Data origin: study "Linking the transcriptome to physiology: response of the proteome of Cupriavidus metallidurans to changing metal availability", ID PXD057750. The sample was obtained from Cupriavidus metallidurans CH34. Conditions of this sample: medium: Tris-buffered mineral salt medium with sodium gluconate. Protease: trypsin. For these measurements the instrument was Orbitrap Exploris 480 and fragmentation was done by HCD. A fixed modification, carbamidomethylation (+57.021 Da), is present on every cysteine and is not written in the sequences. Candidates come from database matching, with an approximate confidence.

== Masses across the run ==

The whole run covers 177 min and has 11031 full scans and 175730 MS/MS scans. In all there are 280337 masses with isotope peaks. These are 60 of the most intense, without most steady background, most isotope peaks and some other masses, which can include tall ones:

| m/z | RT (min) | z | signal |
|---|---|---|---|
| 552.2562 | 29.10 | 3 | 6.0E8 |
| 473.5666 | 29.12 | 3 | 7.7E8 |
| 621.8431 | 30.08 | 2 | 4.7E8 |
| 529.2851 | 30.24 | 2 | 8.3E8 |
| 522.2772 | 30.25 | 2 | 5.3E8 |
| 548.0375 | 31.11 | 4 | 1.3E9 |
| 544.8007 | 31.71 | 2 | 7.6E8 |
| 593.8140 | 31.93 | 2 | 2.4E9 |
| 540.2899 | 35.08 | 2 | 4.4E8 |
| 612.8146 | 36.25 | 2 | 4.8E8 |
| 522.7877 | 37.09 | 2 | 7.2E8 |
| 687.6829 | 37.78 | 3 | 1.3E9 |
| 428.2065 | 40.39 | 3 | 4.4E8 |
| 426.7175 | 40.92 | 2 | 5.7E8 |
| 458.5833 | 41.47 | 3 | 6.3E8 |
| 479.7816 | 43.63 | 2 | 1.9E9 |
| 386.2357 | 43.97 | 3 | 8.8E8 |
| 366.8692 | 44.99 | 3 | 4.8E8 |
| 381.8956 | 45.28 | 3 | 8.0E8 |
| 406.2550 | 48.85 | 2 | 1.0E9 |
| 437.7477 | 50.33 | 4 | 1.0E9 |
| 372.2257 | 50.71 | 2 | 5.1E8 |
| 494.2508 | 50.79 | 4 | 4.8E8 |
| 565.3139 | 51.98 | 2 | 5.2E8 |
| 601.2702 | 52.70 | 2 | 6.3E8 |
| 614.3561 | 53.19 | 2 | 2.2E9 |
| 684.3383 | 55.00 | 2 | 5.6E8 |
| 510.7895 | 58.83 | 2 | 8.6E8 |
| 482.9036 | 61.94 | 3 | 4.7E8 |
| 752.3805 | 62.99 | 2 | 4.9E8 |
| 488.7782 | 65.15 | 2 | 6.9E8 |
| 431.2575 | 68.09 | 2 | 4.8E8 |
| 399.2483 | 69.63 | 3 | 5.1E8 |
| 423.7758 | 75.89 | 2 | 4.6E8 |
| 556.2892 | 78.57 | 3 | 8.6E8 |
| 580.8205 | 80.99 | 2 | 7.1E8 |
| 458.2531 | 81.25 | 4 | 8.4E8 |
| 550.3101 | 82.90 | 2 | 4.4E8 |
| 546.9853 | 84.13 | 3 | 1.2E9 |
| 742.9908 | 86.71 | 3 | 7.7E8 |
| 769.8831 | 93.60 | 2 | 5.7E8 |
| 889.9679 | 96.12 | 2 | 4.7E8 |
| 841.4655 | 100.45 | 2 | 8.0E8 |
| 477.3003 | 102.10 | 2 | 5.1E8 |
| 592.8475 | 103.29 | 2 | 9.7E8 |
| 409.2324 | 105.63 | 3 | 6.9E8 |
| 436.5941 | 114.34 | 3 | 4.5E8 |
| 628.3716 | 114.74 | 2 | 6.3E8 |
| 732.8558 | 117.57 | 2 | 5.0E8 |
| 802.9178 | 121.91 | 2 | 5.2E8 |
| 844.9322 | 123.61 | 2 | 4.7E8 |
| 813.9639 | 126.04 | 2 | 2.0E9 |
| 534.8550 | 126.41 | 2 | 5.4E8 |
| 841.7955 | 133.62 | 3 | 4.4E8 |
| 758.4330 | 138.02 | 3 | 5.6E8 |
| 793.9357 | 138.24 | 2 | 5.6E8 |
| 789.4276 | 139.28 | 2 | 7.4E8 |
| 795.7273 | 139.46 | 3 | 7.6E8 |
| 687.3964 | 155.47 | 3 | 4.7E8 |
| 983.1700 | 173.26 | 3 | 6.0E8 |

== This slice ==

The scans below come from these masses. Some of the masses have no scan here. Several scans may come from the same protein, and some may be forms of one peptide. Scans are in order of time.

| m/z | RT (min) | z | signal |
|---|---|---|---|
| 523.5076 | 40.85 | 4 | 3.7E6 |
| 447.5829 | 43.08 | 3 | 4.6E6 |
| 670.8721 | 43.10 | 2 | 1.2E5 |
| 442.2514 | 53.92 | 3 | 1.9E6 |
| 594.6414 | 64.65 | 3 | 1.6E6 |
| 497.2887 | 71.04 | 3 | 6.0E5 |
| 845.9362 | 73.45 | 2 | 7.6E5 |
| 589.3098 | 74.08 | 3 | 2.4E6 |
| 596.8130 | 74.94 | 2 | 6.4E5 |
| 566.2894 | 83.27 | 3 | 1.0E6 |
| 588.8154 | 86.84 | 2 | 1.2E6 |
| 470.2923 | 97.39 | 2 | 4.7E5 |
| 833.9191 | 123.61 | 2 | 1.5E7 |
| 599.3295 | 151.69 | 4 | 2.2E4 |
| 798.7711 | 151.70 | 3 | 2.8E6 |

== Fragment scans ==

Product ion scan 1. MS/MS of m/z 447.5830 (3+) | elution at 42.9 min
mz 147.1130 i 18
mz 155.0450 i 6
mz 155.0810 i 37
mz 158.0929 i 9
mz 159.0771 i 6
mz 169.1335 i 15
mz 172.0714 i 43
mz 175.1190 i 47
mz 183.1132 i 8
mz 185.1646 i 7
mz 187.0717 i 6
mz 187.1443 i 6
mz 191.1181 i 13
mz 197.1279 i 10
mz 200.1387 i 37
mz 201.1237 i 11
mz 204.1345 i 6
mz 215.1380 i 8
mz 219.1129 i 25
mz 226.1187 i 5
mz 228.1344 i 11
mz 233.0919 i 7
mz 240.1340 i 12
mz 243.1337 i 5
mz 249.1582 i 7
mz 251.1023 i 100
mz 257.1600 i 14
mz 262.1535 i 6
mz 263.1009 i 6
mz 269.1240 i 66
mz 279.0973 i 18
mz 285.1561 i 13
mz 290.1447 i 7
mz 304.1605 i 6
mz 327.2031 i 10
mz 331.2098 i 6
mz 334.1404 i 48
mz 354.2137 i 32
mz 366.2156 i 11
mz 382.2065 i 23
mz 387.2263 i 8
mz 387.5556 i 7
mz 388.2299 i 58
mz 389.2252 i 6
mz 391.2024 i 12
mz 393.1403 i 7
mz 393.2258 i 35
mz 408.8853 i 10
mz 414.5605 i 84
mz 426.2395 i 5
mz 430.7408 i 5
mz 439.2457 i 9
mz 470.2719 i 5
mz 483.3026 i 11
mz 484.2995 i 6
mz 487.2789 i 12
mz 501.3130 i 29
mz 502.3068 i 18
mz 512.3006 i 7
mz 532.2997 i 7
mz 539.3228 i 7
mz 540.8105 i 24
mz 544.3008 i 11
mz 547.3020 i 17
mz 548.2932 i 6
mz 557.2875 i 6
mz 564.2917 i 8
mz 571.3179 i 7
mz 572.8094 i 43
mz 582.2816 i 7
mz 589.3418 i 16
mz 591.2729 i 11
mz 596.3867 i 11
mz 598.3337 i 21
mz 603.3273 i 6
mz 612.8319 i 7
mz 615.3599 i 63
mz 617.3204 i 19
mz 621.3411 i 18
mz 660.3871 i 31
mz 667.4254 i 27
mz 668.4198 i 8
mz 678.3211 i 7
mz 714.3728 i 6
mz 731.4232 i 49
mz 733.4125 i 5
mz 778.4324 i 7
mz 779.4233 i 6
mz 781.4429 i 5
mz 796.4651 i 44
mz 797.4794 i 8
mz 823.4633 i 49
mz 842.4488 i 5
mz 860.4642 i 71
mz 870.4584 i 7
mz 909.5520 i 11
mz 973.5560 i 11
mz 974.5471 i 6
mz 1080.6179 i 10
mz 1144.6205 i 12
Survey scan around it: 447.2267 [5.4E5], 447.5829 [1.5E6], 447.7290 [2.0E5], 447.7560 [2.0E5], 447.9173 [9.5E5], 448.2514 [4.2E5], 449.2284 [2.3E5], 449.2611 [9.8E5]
Interpretation: VPGNIEAIRPM[+15.9949]K (0.99)
Peak labels: 147.11 = y1+, 169.13 = a2+, 197.13 = b2+, 269.12 = int. PGN, 285.16 = int. GNI, 327.20 = y3-CH4SO+, 366.22 = y6++, 382.21 = int. PGNI, 391.20 = y3+, 414.56 = y11+++, 430.74 = y7++, 470.27 = int. EAIR, 483.30 = y4-CH4SO+, 487.28 = y8++, 512.30 = y9-CH4SO++, 540.81 = y10-CH4SO++, 544.30 = y9++, 547.30 = y4+, 564.29 = y10-NH3++, 572.81 = y10++, 589.34 = y11-CH4SO++, 596.39 = y5-CH4SO+, 612.83 = y11-NH3++, 621.34 = y11++, 660.39 = y5+, 667.43 = y6-CH4SO+, 731.42 = y6+, 796.47 = y7-CH4SO+, 842.45 = y7-H2O+, 860.46 = y7+, 909.55 = y8-CH4SO+, 973.56 = y8+, 1080.62 = y10-CH4SO+, 1144.62 = y10+

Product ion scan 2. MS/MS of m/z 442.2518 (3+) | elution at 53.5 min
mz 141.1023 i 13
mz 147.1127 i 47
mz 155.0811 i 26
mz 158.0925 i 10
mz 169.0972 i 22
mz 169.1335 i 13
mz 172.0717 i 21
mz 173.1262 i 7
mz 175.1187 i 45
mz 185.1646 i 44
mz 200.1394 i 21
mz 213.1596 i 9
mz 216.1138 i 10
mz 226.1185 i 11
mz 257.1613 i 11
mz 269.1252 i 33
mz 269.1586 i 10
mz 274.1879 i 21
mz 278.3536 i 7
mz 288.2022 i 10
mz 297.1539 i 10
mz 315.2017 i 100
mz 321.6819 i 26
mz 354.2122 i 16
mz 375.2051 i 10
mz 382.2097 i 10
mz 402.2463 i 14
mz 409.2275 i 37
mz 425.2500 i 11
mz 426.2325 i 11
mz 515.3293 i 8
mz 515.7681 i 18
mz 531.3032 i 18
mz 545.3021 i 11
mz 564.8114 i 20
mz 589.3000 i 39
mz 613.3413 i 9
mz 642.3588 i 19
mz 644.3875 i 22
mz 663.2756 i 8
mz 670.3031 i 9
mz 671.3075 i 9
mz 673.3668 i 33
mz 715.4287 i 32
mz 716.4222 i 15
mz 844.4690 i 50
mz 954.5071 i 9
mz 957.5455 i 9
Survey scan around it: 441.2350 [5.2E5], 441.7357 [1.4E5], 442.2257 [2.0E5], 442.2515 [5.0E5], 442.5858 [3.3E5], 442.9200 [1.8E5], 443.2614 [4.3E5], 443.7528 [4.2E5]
Compared with scan 1, the neutral mass is about 15.99 Da lighter. The peaks in common include scan 1's y1+. Moved by the same mass: that scan's y3+ to 375.21, y4+ to 531.30, y5+ to 644.39, y6+ to 715.43, y7+ to 844.47.
Interpretation: VPGNIEAIRPMK (0.99)
Peak labels: 147.11 = y1+, 169.13 = a2+, 269.13 = int. PGN, 375.21 = y3+, 382.21 = int. PGNI, 409.23 = y11+++, 531.30 = y4+, 564.81 = y10++, 613.34 = y11++, 644.39 = y5+, 715.43 = y6+, 844.47 = y7+, 957.55 = y8+

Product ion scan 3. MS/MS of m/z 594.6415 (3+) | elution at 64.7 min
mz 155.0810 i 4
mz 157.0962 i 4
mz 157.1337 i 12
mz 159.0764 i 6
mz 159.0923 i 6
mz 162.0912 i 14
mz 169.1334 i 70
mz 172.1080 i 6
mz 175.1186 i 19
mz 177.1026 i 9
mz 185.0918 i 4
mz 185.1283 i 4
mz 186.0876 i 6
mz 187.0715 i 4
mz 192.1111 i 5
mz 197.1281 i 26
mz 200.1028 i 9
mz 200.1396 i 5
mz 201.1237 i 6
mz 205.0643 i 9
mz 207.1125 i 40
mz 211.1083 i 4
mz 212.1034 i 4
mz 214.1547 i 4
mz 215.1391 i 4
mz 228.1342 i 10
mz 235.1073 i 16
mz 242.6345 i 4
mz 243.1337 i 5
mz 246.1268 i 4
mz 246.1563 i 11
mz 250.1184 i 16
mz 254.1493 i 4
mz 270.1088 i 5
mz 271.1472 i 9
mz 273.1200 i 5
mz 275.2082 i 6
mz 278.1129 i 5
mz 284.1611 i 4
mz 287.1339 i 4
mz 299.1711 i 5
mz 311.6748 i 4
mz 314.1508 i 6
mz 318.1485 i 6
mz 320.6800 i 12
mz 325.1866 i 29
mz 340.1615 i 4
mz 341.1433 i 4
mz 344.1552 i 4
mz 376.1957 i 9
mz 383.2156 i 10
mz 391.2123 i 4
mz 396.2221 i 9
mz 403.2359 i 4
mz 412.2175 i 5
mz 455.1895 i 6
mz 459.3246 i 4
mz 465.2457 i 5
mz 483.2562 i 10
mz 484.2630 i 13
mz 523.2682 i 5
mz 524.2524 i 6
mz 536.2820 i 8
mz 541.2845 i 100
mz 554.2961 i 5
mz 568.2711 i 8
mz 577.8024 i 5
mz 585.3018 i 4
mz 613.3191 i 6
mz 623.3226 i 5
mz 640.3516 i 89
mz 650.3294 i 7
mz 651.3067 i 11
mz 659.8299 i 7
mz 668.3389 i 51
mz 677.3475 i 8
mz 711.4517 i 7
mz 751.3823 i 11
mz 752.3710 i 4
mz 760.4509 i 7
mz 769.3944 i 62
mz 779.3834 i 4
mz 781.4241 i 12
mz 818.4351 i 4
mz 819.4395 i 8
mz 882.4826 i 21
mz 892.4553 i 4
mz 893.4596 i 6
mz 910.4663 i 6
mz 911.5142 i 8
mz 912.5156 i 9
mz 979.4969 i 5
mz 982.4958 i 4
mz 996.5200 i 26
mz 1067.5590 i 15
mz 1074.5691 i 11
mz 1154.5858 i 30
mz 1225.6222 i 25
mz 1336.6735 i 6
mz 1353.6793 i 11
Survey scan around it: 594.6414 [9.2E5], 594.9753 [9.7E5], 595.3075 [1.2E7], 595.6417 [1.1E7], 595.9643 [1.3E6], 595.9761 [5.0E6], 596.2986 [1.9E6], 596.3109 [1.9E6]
Interpretation: NYGM[+15.9949]LIGEQTAEAIKK (0.90)
Peak labels: 250.12 = a2+, 275.21 = y2+, 278.11 = b2+, 459.32 = y4+, 760.45 = y7+, 1074.57 = y10+
Probable co-eluting peptide: FSPVQASANLEVGTHAR, charge 3, m/z 595.31; its peaks: 175.12 = y1+, 235.11 = b2+, 246.16 = y2+, 484.26 = y4+, 640.35 = y6+, 769.39 = y7+, 996.52 = y9+, 1067.56 = y10+, 1154.59 = y11+, 1225.62 = y12+, 1353.68 = y13+

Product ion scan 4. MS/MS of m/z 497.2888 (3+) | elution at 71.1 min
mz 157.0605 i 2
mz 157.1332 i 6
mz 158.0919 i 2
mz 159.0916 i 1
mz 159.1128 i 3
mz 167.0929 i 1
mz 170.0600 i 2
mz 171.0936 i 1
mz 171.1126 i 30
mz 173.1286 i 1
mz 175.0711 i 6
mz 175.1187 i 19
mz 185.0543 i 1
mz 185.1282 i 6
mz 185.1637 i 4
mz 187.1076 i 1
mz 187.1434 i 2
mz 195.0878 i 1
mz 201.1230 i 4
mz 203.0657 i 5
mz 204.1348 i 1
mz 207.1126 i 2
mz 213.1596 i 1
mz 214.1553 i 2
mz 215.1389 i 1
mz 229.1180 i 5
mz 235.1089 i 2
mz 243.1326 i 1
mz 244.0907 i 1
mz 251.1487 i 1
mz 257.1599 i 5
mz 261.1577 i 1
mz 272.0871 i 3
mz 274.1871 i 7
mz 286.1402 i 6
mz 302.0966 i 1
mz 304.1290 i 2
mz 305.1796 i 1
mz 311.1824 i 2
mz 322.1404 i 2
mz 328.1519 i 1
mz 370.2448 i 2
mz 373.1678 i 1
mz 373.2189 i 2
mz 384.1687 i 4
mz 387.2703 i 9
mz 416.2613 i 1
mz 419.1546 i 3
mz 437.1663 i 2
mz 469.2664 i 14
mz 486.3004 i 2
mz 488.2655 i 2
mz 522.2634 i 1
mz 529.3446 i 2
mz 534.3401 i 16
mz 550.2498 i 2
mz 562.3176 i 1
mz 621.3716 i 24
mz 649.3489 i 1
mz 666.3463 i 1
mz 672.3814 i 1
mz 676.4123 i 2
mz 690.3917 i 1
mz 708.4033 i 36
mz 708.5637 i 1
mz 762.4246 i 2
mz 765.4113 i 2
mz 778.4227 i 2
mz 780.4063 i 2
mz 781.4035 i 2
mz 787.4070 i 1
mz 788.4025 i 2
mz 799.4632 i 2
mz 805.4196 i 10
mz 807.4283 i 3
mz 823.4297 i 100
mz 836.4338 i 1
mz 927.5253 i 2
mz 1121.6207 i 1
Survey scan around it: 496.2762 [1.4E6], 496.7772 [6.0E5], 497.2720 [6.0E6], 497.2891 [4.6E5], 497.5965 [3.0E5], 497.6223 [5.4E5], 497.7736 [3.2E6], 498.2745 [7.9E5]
Interpretation: LAAIGHQAIELPTR (0.90)
Peak labels: 157.13 = a2+, 158.09 = y1-NH3+, 175.12 = y1+, 185.13 = b2+, 373.22 = y3+, 486.30 = y4+, 762.42 = b8+, 799.46 = y7+, 927.53 = y8+

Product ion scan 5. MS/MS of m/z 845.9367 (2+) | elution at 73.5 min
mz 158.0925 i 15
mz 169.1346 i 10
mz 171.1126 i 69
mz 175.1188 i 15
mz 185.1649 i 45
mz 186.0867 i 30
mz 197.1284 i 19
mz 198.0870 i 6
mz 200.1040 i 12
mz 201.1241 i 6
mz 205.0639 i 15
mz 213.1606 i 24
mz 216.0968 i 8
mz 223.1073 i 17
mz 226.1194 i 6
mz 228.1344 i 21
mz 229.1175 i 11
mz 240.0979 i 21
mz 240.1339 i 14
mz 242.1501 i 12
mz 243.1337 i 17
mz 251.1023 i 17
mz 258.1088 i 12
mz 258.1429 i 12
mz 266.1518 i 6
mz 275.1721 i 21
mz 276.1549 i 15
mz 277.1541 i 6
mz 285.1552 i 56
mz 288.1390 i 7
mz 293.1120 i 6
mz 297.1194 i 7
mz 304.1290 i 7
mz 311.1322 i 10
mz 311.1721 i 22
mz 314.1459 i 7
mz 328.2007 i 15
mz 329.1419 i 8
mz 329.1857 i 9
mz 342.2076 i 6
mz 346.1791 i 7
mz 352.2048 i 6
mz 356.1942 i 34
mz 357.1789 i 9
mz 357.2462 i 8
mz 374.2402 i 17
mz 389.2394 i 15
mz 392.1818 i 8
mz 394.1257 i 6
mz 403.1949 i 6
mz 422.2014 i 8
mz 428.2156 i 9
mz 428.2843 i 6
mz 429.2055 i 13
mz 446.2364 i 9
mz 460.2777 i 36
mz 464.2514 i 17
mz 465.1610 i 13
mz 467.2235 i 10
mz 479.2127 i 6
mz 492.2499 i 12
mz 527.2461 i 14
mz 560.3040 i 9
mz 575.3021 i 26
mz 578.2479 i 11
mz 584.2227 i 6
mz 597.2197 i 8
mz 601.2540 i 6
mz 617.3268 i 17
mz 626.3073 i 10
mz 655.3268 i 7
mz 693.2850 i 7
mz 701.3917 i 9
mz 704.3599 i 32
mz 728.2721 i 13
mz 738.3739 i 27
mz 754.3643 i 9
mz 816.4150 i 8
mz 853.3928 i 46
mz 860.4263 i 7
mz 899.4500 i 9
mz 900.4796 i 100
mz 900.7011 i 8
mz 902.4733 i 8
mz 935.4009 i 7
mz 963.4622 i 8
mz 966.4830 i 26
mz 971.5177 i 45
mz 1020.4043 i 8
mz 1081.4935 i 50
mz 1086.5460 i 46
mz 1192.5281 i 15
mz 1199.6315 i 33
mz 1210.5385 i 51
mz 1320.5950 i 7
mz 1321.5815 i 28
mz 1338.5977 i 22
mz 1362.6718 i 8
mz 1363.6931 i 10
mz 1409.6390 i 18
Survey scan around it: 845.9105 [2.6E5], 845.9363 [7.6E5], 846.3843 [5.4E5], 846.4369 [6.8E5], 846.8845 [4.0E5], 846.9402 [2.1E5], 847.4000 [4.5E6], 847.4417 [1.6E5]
Interpretation: LGASYLDAPVSGGEVGAK (0.99)
Peak labels: 171.11 = b2+, 198.09 = int. GAS-H2O, 201.12 = y2-NH3+, 216.10 = int. GAS, 228.13 = int. VGA, 242.15 = b3+, 258.14 = y3-NH3+, 275.17 = y3+, 311.17 = b4-H2O+, 329.19 = b4+, 357.18 = int. EVGA, 374.24 = y4+, 392.18 = int. YLD, 464.25 = a5+, 479.21 = int. SYLD, 492.25 = b5+, 527.25 = int. PVSGGE, 560.30 = y6+, 617.33 = y7+, 704.36 = y8+, 900.48 = y10+, 971.52 = y11+, 1086.55 = y12+, 1199.63 = y13+

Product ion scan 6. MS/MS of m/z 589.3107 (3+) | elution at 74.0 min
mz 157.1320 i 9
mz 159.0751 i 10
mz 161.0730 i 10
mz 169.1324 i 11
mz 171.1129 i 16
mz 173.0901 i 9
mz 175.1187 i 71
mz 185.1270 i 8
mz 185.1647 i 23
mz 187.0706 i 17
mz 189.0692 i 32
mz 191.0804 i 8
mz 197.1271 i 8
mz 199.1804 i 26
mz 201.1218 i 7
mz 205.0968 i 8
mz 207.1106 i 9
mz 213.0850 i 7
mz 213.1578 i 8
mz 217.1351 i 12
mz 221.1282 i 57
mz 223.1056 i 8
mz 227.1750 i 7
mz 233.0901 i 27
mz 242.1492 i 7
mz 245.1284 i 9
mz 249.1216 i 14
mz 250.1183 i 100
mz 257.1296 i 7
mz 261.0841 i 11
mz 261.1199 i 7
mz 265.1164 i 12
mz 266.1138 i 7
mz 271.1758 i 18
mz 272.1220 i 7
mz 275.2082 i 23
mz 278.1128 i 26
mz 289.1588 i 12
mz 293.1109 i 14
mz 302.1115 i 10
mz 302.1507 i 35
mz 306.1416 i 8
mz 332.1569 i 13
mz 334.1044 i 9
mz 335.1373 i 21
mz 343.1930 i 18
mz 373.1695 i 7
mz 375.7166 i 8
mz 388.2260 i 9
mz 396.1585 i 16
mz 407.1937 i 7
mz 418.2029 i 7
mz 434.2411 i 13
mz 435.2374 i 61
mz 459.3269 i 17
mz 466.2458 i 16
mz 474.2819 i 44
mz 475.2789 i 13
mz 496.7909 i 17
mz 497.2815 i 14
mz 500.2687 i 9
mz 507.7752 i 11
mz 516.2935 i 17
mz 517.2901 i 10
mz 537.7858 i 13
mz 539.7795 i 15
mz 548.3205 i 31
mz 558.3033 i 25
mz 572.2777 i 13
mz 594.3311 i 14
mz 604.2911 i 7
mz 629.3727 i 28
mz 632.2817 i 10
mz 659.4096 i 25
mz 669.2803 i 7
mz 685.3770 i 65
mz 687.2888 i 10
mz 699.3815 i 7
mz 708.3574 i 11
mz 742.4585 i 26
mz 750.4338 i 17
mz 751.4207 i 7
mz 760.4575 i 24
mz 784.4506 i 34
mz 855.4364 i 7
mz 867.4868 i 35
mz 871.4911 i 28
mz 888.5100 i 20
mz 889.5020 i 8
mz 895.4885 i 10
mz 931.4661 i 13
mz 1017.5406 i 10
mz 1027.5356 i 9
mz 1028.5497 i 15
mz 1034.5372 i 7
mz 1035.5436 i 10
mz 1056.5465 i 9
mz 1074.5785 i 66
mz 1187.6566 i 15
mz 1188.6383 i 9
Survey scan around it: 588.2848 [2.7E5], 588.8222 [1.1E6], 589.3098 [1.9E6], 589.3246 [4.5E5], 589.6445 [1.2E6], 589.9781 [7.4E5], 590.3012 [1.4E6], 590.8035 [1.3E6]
Against scan 3, this peptide measures about 15.99 Da lighter. Shared peaks include scan 3's b2+, y2+, y4+, y7+ and y10+.
Interpretation: NYGMLIGEQTAEAIKK (0.99)
Peak labels: 250.12 = a2+, 261.08 = b2-NH3+, 272.12 = int. AEA, 275.21 = y2+, 278.11 = b2+, 302.15 = int. GML, 335.14 = b3+, 373.17 = int. TAEA, 459.33 = y4+, 500.27 = y9-H2O++, 537.79 = y10++, 594.33 = y11++, 659.41 = y6+, 742.46 = y7-H2O+, 760.46 = y7+, 871.49 = y8-NH3+, 888.51 = y8+, 1017.54 = y9+, 1074.58 = y10+, 1187.66 = y11+
Probable co-eluting peptide: AAYELLQVGGR, charge 2, m/z 588.82; its peaks: 175.12 = y1+, 289.16 = y3+, 306.14 = b3+, 388.23 = y4+, 629.37 = y6+

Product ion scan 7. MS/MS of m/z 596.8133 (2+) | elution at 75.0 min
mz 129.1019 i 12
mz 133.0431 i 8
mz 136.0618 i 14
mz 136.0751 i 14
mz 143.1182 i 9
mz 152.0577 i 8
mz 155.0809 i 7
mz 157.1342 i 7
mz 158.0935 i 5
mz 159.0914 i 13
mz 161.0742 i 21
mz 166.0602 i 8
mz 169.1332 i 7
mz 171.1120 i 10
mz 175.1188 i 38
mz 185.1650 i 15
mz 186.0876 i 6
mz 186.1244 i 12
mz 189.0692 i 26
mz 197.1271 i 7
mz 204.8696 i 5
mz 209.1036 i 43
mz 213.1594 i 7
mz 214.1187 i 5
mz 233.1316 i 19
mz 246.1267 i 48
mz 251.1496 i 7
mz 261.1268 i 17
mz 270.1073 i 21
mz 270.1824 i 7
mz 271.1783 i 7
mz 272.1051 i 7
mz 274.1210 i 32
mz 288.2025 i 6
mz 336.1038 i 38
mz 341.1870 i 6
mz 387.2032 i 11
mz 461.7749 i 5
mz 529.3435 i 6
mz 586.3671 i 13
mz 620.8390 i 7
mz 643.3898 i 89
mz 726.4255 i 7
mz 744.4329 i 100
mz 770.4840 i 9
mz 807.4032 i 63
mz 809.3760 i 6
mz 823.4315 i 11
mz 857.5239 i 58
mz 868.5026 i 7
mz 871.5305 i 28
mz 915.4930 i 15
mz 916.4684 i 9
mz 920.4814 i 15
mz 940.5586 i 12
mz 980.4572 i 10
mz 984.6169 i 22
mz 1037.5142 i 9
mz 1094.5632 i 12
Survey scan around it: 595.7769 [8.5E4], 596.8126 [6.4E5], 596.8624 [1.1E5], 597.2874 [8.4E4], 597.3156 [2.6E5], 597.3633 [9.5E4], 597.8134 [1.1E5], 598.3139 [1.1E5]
Interpretation: GMM[+15.9949]LTGGGALLR (0.99)
Peak labels: 158.09 = y1-NH3+, 161.07 = a2+, 175.12 = y1+, 186.09 = int. GGA, 189.07 = b2+, 271.18 = y2-NH3+, 272.11 = b3-CH4SO+, 288.20 = y2+, 336.10 = b3+, 529.34 = y5+, 586.37 = y6+, 643.39 = y7+, 726.43 = y8-H2O+, 744.43 = y8+, 857.52 = y9+, 940.56 = y10-CH4SO+

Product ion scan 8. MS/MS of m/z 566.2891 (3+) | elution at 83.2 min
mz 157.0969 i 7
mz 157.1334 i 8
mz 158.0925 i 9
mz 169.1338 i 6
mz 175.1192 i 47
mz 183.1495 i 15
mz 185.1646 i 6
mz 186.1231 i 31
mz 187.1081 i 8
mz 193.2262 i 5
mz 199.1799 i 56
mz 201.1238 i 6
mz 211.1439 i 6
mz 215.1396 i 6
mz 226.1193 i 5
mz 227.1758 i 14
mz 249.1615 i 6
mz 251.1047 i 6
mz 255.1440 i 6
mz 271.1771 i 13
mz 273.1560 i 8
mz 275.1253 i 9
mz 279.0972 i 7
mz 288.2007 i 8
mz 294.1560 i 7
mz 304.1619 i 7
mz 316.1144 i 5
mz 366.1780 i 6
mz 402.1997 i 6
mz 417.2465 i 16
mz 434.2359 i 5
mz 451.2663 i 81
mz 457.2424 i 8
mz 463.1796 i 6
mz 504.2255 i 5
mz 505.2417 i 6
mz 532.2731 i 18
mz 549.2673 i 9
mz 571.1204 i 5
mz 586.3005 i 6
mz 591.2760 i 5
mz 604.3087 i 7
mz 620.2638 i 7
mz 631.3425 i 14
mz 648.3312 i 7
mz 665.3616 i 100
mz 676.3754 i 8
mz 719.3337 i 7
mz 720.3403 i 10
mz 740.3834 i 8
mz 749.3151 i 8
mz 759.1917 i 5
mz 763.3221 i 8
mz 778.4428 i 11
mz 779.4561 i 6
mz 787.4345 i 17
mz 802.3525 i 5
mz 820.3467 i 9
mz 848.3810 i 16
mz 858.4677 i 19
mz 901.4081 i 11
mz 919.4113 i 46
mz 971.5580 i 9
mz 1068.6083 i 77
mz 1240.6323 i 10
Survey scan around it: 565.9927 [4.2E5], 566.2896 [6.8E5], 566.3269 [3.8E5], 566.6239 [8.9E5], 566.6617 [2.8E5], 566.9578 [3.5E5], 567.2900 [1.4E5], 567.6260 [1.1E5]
Interpretation: VGGDKFDEAIVN[+0.9840]YIR (0.99)
Peak labels: 157.10 = b2+, 158.09 = y1-NH3+, 175.12 = y1+, 186.12 = a3+, 251.10 = int. N[+0.9840]Y-CO, 271.18 = y2-NH3+, 279.10 = int. N[+0.9840]Y, 288.20 = y2+, 316.11 = int. DEA, 434.24 = y3-NH3+, 451.27 = y3+, 457.24 = b5+, 463.18 = int. FDEA, 549.27 = y4-NH3+, 586.30 = b6-H2O+, 604.31 = b6+, 648.33 = y5-NH3+, 665.36 = y5+, 719.33 = b7+, 778.44 = y6+, 848.38 = b8+, 901.41 = b9-H2O+, 919.41 = b9+, 1240.63 = y10+

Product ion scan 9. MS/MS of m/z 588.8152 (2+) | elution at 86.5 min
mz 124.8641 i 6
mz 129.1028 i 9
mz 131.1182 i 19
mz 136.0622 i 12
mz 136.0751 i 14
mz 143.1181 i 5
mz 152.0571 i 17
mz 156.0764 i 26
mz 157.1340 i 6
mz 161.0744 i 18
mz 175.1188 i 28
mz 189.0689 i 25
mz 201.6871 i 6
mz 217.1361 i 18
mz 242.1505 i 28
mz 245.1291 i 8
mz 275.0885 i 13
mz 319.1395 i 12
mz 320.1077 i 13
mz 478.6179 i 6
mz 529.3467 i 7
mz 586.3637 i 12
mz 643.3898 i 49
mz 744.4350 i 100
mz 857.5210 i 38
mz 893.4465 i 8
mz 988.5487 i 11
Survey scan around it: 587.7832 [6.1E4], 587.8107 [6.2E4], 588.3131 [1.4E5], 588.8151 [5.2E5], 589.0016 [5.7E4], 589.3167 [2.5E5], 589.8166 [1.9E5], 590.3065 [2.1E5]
Against scan 7, this peptide measures about 16.00 Da lighter. Shared peaks include scan 7's b2+, y1+, y5+, y6+, y7+, y8+ and y9+. Shifted by that mass: that scan's b3+ to 320.11.
Interpretation: GMMLTGGGALLR (0.99)
Peak labels: 161.07 = a2+, 175.12 = y1+, 189.07 = b2+, 217.14 = int. ML-CO, 242.15 = int. GAL, 245.13 = int. ML, 320.11 = b3+, 529.35 = y5+, 586.36 = y6+, 643.39 = y7+, 744.44 = y8+, 857.52 = y9+, 988.55 = y10+

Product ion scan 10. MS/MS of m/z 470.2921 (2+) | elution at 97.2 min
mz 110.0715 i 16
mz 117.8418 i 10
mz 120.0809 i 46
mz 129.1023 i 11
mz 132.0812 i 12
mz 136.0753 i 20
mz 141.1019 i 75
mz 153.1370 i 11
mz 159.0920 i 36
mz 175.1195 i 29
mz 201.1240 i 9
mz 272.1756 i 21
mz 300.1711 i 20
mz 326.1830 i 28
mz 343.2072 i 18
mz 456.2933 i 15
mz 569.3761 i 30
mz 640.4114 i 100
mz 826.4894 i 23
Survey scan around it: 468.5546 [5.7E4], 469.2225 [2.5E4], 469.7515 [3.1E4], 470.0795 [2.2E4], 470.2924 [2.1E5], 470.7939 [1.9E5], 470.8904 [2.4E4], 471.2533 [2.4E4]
Interpretation: IWALLPAR (0.99)
Peak labels: 159.09 = imm. W, 175.12 = y1+, 272.18 = a2+, 300.17 = b2+, 326.18 = y3-NH3+, 343.21 = y3+, 456.29 = y4+, 569.38 = y5+, 640.41 = y6+, 826.49 = y7+

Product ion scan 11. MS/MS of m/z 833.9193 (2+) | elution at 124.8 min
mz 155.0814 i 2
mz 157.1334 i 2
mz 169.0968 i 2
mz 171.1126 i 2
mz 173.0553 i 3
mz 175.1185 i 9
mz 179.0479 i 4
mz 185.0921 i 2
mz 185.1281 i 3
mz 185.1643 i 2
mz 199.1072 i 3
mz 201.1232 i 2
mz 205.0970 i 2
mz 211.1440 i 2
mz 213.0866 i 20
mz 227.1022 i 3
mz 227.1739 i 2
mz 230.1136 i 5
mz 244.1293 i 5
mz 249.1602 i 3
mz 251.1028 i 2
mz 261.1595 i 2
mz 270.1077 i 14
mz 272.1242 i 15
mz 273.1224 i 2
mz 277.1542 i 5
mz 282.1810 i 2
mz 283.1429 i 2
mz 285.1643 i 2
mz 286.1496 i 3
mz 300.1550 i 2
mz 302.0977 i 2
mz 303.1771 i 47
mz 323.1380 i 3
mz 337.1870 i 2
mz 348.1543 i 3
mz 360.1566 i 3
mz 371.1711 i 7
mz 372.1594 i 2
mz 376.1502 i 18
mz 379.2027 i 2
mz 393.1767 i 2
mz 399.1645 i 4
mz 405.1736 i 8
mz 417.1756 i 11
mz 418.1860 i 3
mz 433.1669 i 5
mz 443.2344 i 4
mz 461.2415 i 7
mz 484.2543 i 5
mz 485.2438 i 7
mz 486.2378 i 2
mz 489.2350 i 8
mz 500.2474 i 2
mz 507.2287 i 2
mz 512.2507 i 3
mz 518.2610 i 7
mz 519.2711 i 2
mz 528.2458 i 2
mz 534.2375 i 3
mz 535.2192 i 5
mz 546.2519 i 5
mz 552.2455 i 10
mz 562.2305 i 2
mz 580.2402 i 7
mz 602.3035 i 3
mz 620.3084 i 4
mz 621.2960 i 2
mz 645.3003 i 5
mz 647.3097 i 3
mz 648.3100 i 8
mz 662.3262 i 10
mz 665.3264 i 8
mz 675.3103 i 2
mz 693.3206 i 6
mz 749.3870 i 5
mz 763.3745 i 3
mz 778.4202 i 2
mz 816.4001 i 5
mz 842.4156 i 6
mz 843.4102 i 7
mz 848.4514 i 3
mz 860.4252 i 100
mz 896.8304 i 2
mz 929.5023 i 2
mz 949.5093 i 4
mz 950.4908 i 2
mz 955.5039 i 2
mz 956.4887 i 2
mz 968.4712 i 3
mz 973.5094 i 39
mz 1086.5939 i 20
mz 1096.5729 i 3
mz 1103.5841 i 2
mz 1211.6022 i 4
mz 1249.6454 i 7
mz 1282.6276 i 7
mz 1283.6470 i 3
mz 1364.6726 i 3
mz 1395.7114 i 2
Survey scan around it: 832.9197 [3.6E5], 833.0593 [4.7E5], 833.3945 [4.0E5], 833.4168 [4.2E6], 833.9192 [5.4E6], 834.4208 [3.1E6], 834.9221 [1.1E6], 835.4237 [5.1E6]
Interpretation: FGPDYIIPTPFDQR isolated at M+1 (0.90)
Peak labels: 155.08 = int. GP, 171.11 = int. PT-CO, 175.12 = y1+, 185.09 = int. PD-CO, 199.11 = int. PT, 205.10 = b2+, 211.14 = int. IP, 213.09 = int. PD, 227.17 = int. II, 249.16 = int. YI-CO, 270.11 = int. GPD, 277.15 = int. YI, 285.16 = y2-H2O+, 286.15 = y2-NH3+, 303.18 = y2+, 360.16 = int. PFD, 376.15 = int. PDY, 399.16 = b4-H2O+, 417.18 = b4+, 489.24 = int. PDYI, 552.25 = a5+, 562.23 = b5-H2O+, 580.24 = b5+, 645.30 = y5-NH3+, 662.33 = y5+, 665.33 = a6+, 675.31 = b6-H2O+, 693.32 = b6+, 763.37 = y6+, 842.42 = y7-H2O+, 860.43 = y7+, 955.50 = y8-H2O+, 956.49 = y8-NH3+, 973.51 = y8+, 1086.59 = y9+, 1249.65 = y10+, 1364.67 = y11+

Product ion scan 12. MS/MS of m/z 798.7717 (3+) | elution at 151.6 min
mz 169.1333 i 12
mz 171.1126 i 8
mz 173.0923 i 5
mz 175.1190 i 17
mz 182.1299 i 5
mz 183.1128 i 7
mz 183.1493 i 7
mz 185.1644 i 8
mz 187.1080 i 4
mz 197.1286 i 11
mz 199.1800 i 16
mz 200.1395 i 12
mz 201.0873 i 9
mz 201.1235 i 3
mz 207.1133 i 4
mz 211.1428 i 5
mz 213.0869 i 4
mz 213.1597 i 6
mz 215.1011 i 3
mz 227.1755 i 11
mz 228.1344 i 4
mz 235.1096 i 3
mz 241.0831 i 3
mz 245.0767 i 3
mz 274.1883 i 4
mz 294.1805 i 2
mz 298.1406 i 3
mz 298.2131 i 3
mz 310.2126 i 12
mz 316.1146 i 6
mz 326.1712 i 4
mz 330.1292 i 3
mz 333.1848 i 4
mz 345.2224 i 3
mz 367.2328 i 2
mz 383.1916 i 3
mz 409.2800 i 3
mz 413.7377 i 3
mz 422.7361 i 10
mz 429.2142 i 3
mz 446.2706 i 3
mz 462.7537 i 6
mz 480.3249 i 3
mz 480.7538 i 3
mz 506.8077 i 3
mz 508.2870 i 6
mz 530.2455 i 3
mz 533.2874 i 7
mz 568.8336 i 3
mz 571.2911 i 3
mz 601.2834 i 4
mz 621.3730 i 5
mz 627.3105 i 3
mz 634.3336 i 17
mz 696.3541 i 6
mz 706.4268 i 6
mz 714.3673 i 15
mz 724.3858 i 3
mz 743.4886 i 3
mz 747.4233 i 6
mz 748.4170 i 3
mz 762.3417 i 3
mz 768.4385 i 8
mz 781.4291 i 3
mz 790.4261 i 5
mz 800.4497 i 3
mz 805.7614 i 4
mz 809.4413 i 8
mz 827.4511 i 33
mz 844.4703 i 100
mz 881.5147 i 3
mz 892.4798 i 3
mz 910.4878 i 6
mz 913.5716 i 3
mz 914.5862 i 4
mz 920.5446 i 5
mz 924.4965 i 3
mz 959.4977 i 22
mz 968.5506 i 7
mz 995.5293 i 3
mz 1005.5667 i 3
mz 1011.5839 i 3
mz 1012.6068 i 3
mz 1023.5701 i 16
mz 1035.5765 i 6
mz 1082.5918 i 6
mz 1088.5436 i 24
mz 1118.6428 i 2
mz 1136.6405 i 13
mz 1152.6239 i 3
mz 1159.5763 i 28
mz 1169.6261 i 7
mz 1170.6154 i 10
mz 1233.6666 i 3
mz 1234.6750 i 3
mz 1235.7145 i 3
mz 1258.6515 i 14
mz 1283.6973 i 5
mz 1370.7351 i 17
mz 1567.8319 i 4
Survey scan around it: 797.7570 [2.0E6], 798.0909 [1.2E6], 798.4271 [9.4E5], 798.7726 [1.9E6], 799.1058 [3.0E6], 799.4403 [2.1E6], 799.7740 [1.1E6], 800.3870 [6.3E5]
Interpretation: LLAEETGLPVLVAEDPLTCVVR (0.99)
Peak labels: 169.13 = int. PV-CO, 171.11 = int. GL, 173.09 = int. AE-CO, 175.12 = y1+, 183.15 = int. LP-CO, 185.16 = int. VL-CO, 197.13 = int. PV, 199.18 = a2+, 201.09 = int. AE, 211.14 = int. LP, 213.09 = int. DP, 213.16 = int. VL, 227.18 = b2+, 245.08 = int. ED, 274.19 = y2+, 298.21 = b3+, 310.21 = int. LPV, 316.11 = int. AED, 326.17 = int. DPL, 330.13 = int. AEE, 367.23 = int. GLPV, 409.28 = int. PVLV, 413.74 = y7-H2O++, 422.74 = y7++, 533.29 = y4+, 571.29 = y10-H2O++, 634.33 = y5+, 696.35 = b7-H2O+, 714.37 = b7+, 747.42 = y6+, 809.44 = b8-H2O+, 827.45 = b8+, 844.47 = y7+, 924.50 = b9+, 959.50 = y8+, 1005.57 = b10-H2O+, 1023.57 = b10+, 1088.54 = y9+, 1118.64 = b11-H2O+, 1159.58 = y10+, 1235.71 = b12+, 1258.65 = y11+, 1567.83 = y14+
Probable co-eluting peptide: QVSFTDTIFIIGTR, charge 2, m/z 799.43; its peaks: 228.13 = b2+, 446.27 = y4+, 706.43 = y6+, 1035.58 = y9+, 1283.70 = y11+, 1370.74 = y12+

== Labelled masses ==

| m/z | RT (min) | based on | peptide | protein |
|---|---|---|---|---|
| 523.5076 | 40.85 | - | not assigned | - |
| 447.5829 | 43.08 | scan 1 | VPGNIEAIRPM[+15.9949]K | mreB |
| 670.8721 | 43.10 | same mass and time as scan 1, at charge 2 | VPGNIEAIRPM[+15.9949]K | mreB |
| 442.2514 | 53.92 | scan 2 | VPGNIEAIRPMK | mreB |
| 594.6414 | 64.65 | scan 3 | NYGM[+15.9949]LIGEQTAEAIKK | mreB |
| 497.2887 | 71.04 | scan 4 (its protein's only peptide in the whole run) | LAAIGHQAIELPTR | cobB (rests on one peptide) |
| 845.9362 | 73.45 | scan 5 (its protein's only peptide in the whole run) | LGASYLDAPVSGGEVGAK | glxR (rests on one peptide) |
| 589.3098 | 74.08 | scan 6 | NYGMLIGEQTAEAIKK | mreB |
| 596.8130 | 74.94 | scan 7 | GMM[+15.9949]LTGGGALLR | mreB |
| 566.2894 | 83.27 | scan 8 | VGGDKFDEAIVN[+0.9840]YIR | mreB |
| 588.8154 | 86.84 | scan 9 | GMMLTGGGALLR | mreB |
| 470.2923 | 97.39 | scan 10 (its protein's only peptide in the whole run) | IWALLPAR | Predicted Fe-S protein (Q1LS70) (rests on one peptide) |
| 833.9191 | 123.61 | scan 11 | FGPDYIIPTPFDQR isolated at M+1 | maeB |
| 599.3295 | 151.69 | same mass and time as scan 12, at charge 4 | LLAEETGLPVLVAEDPLTCVVR | mreB |
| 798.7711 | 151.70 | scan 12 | LLAEETGLPVLVAEDPLTCVVR | mreB |

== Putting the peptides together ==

- Scans 1, 2, 3, 6, 7, 8, 9 and 12: 5 peptides of Cell shape-determining protein MreB (mreB, Q1LSD9). These scans cover residues 67-78, 190-204, 206-221, 291-302 and 307-328 of its 347 residues.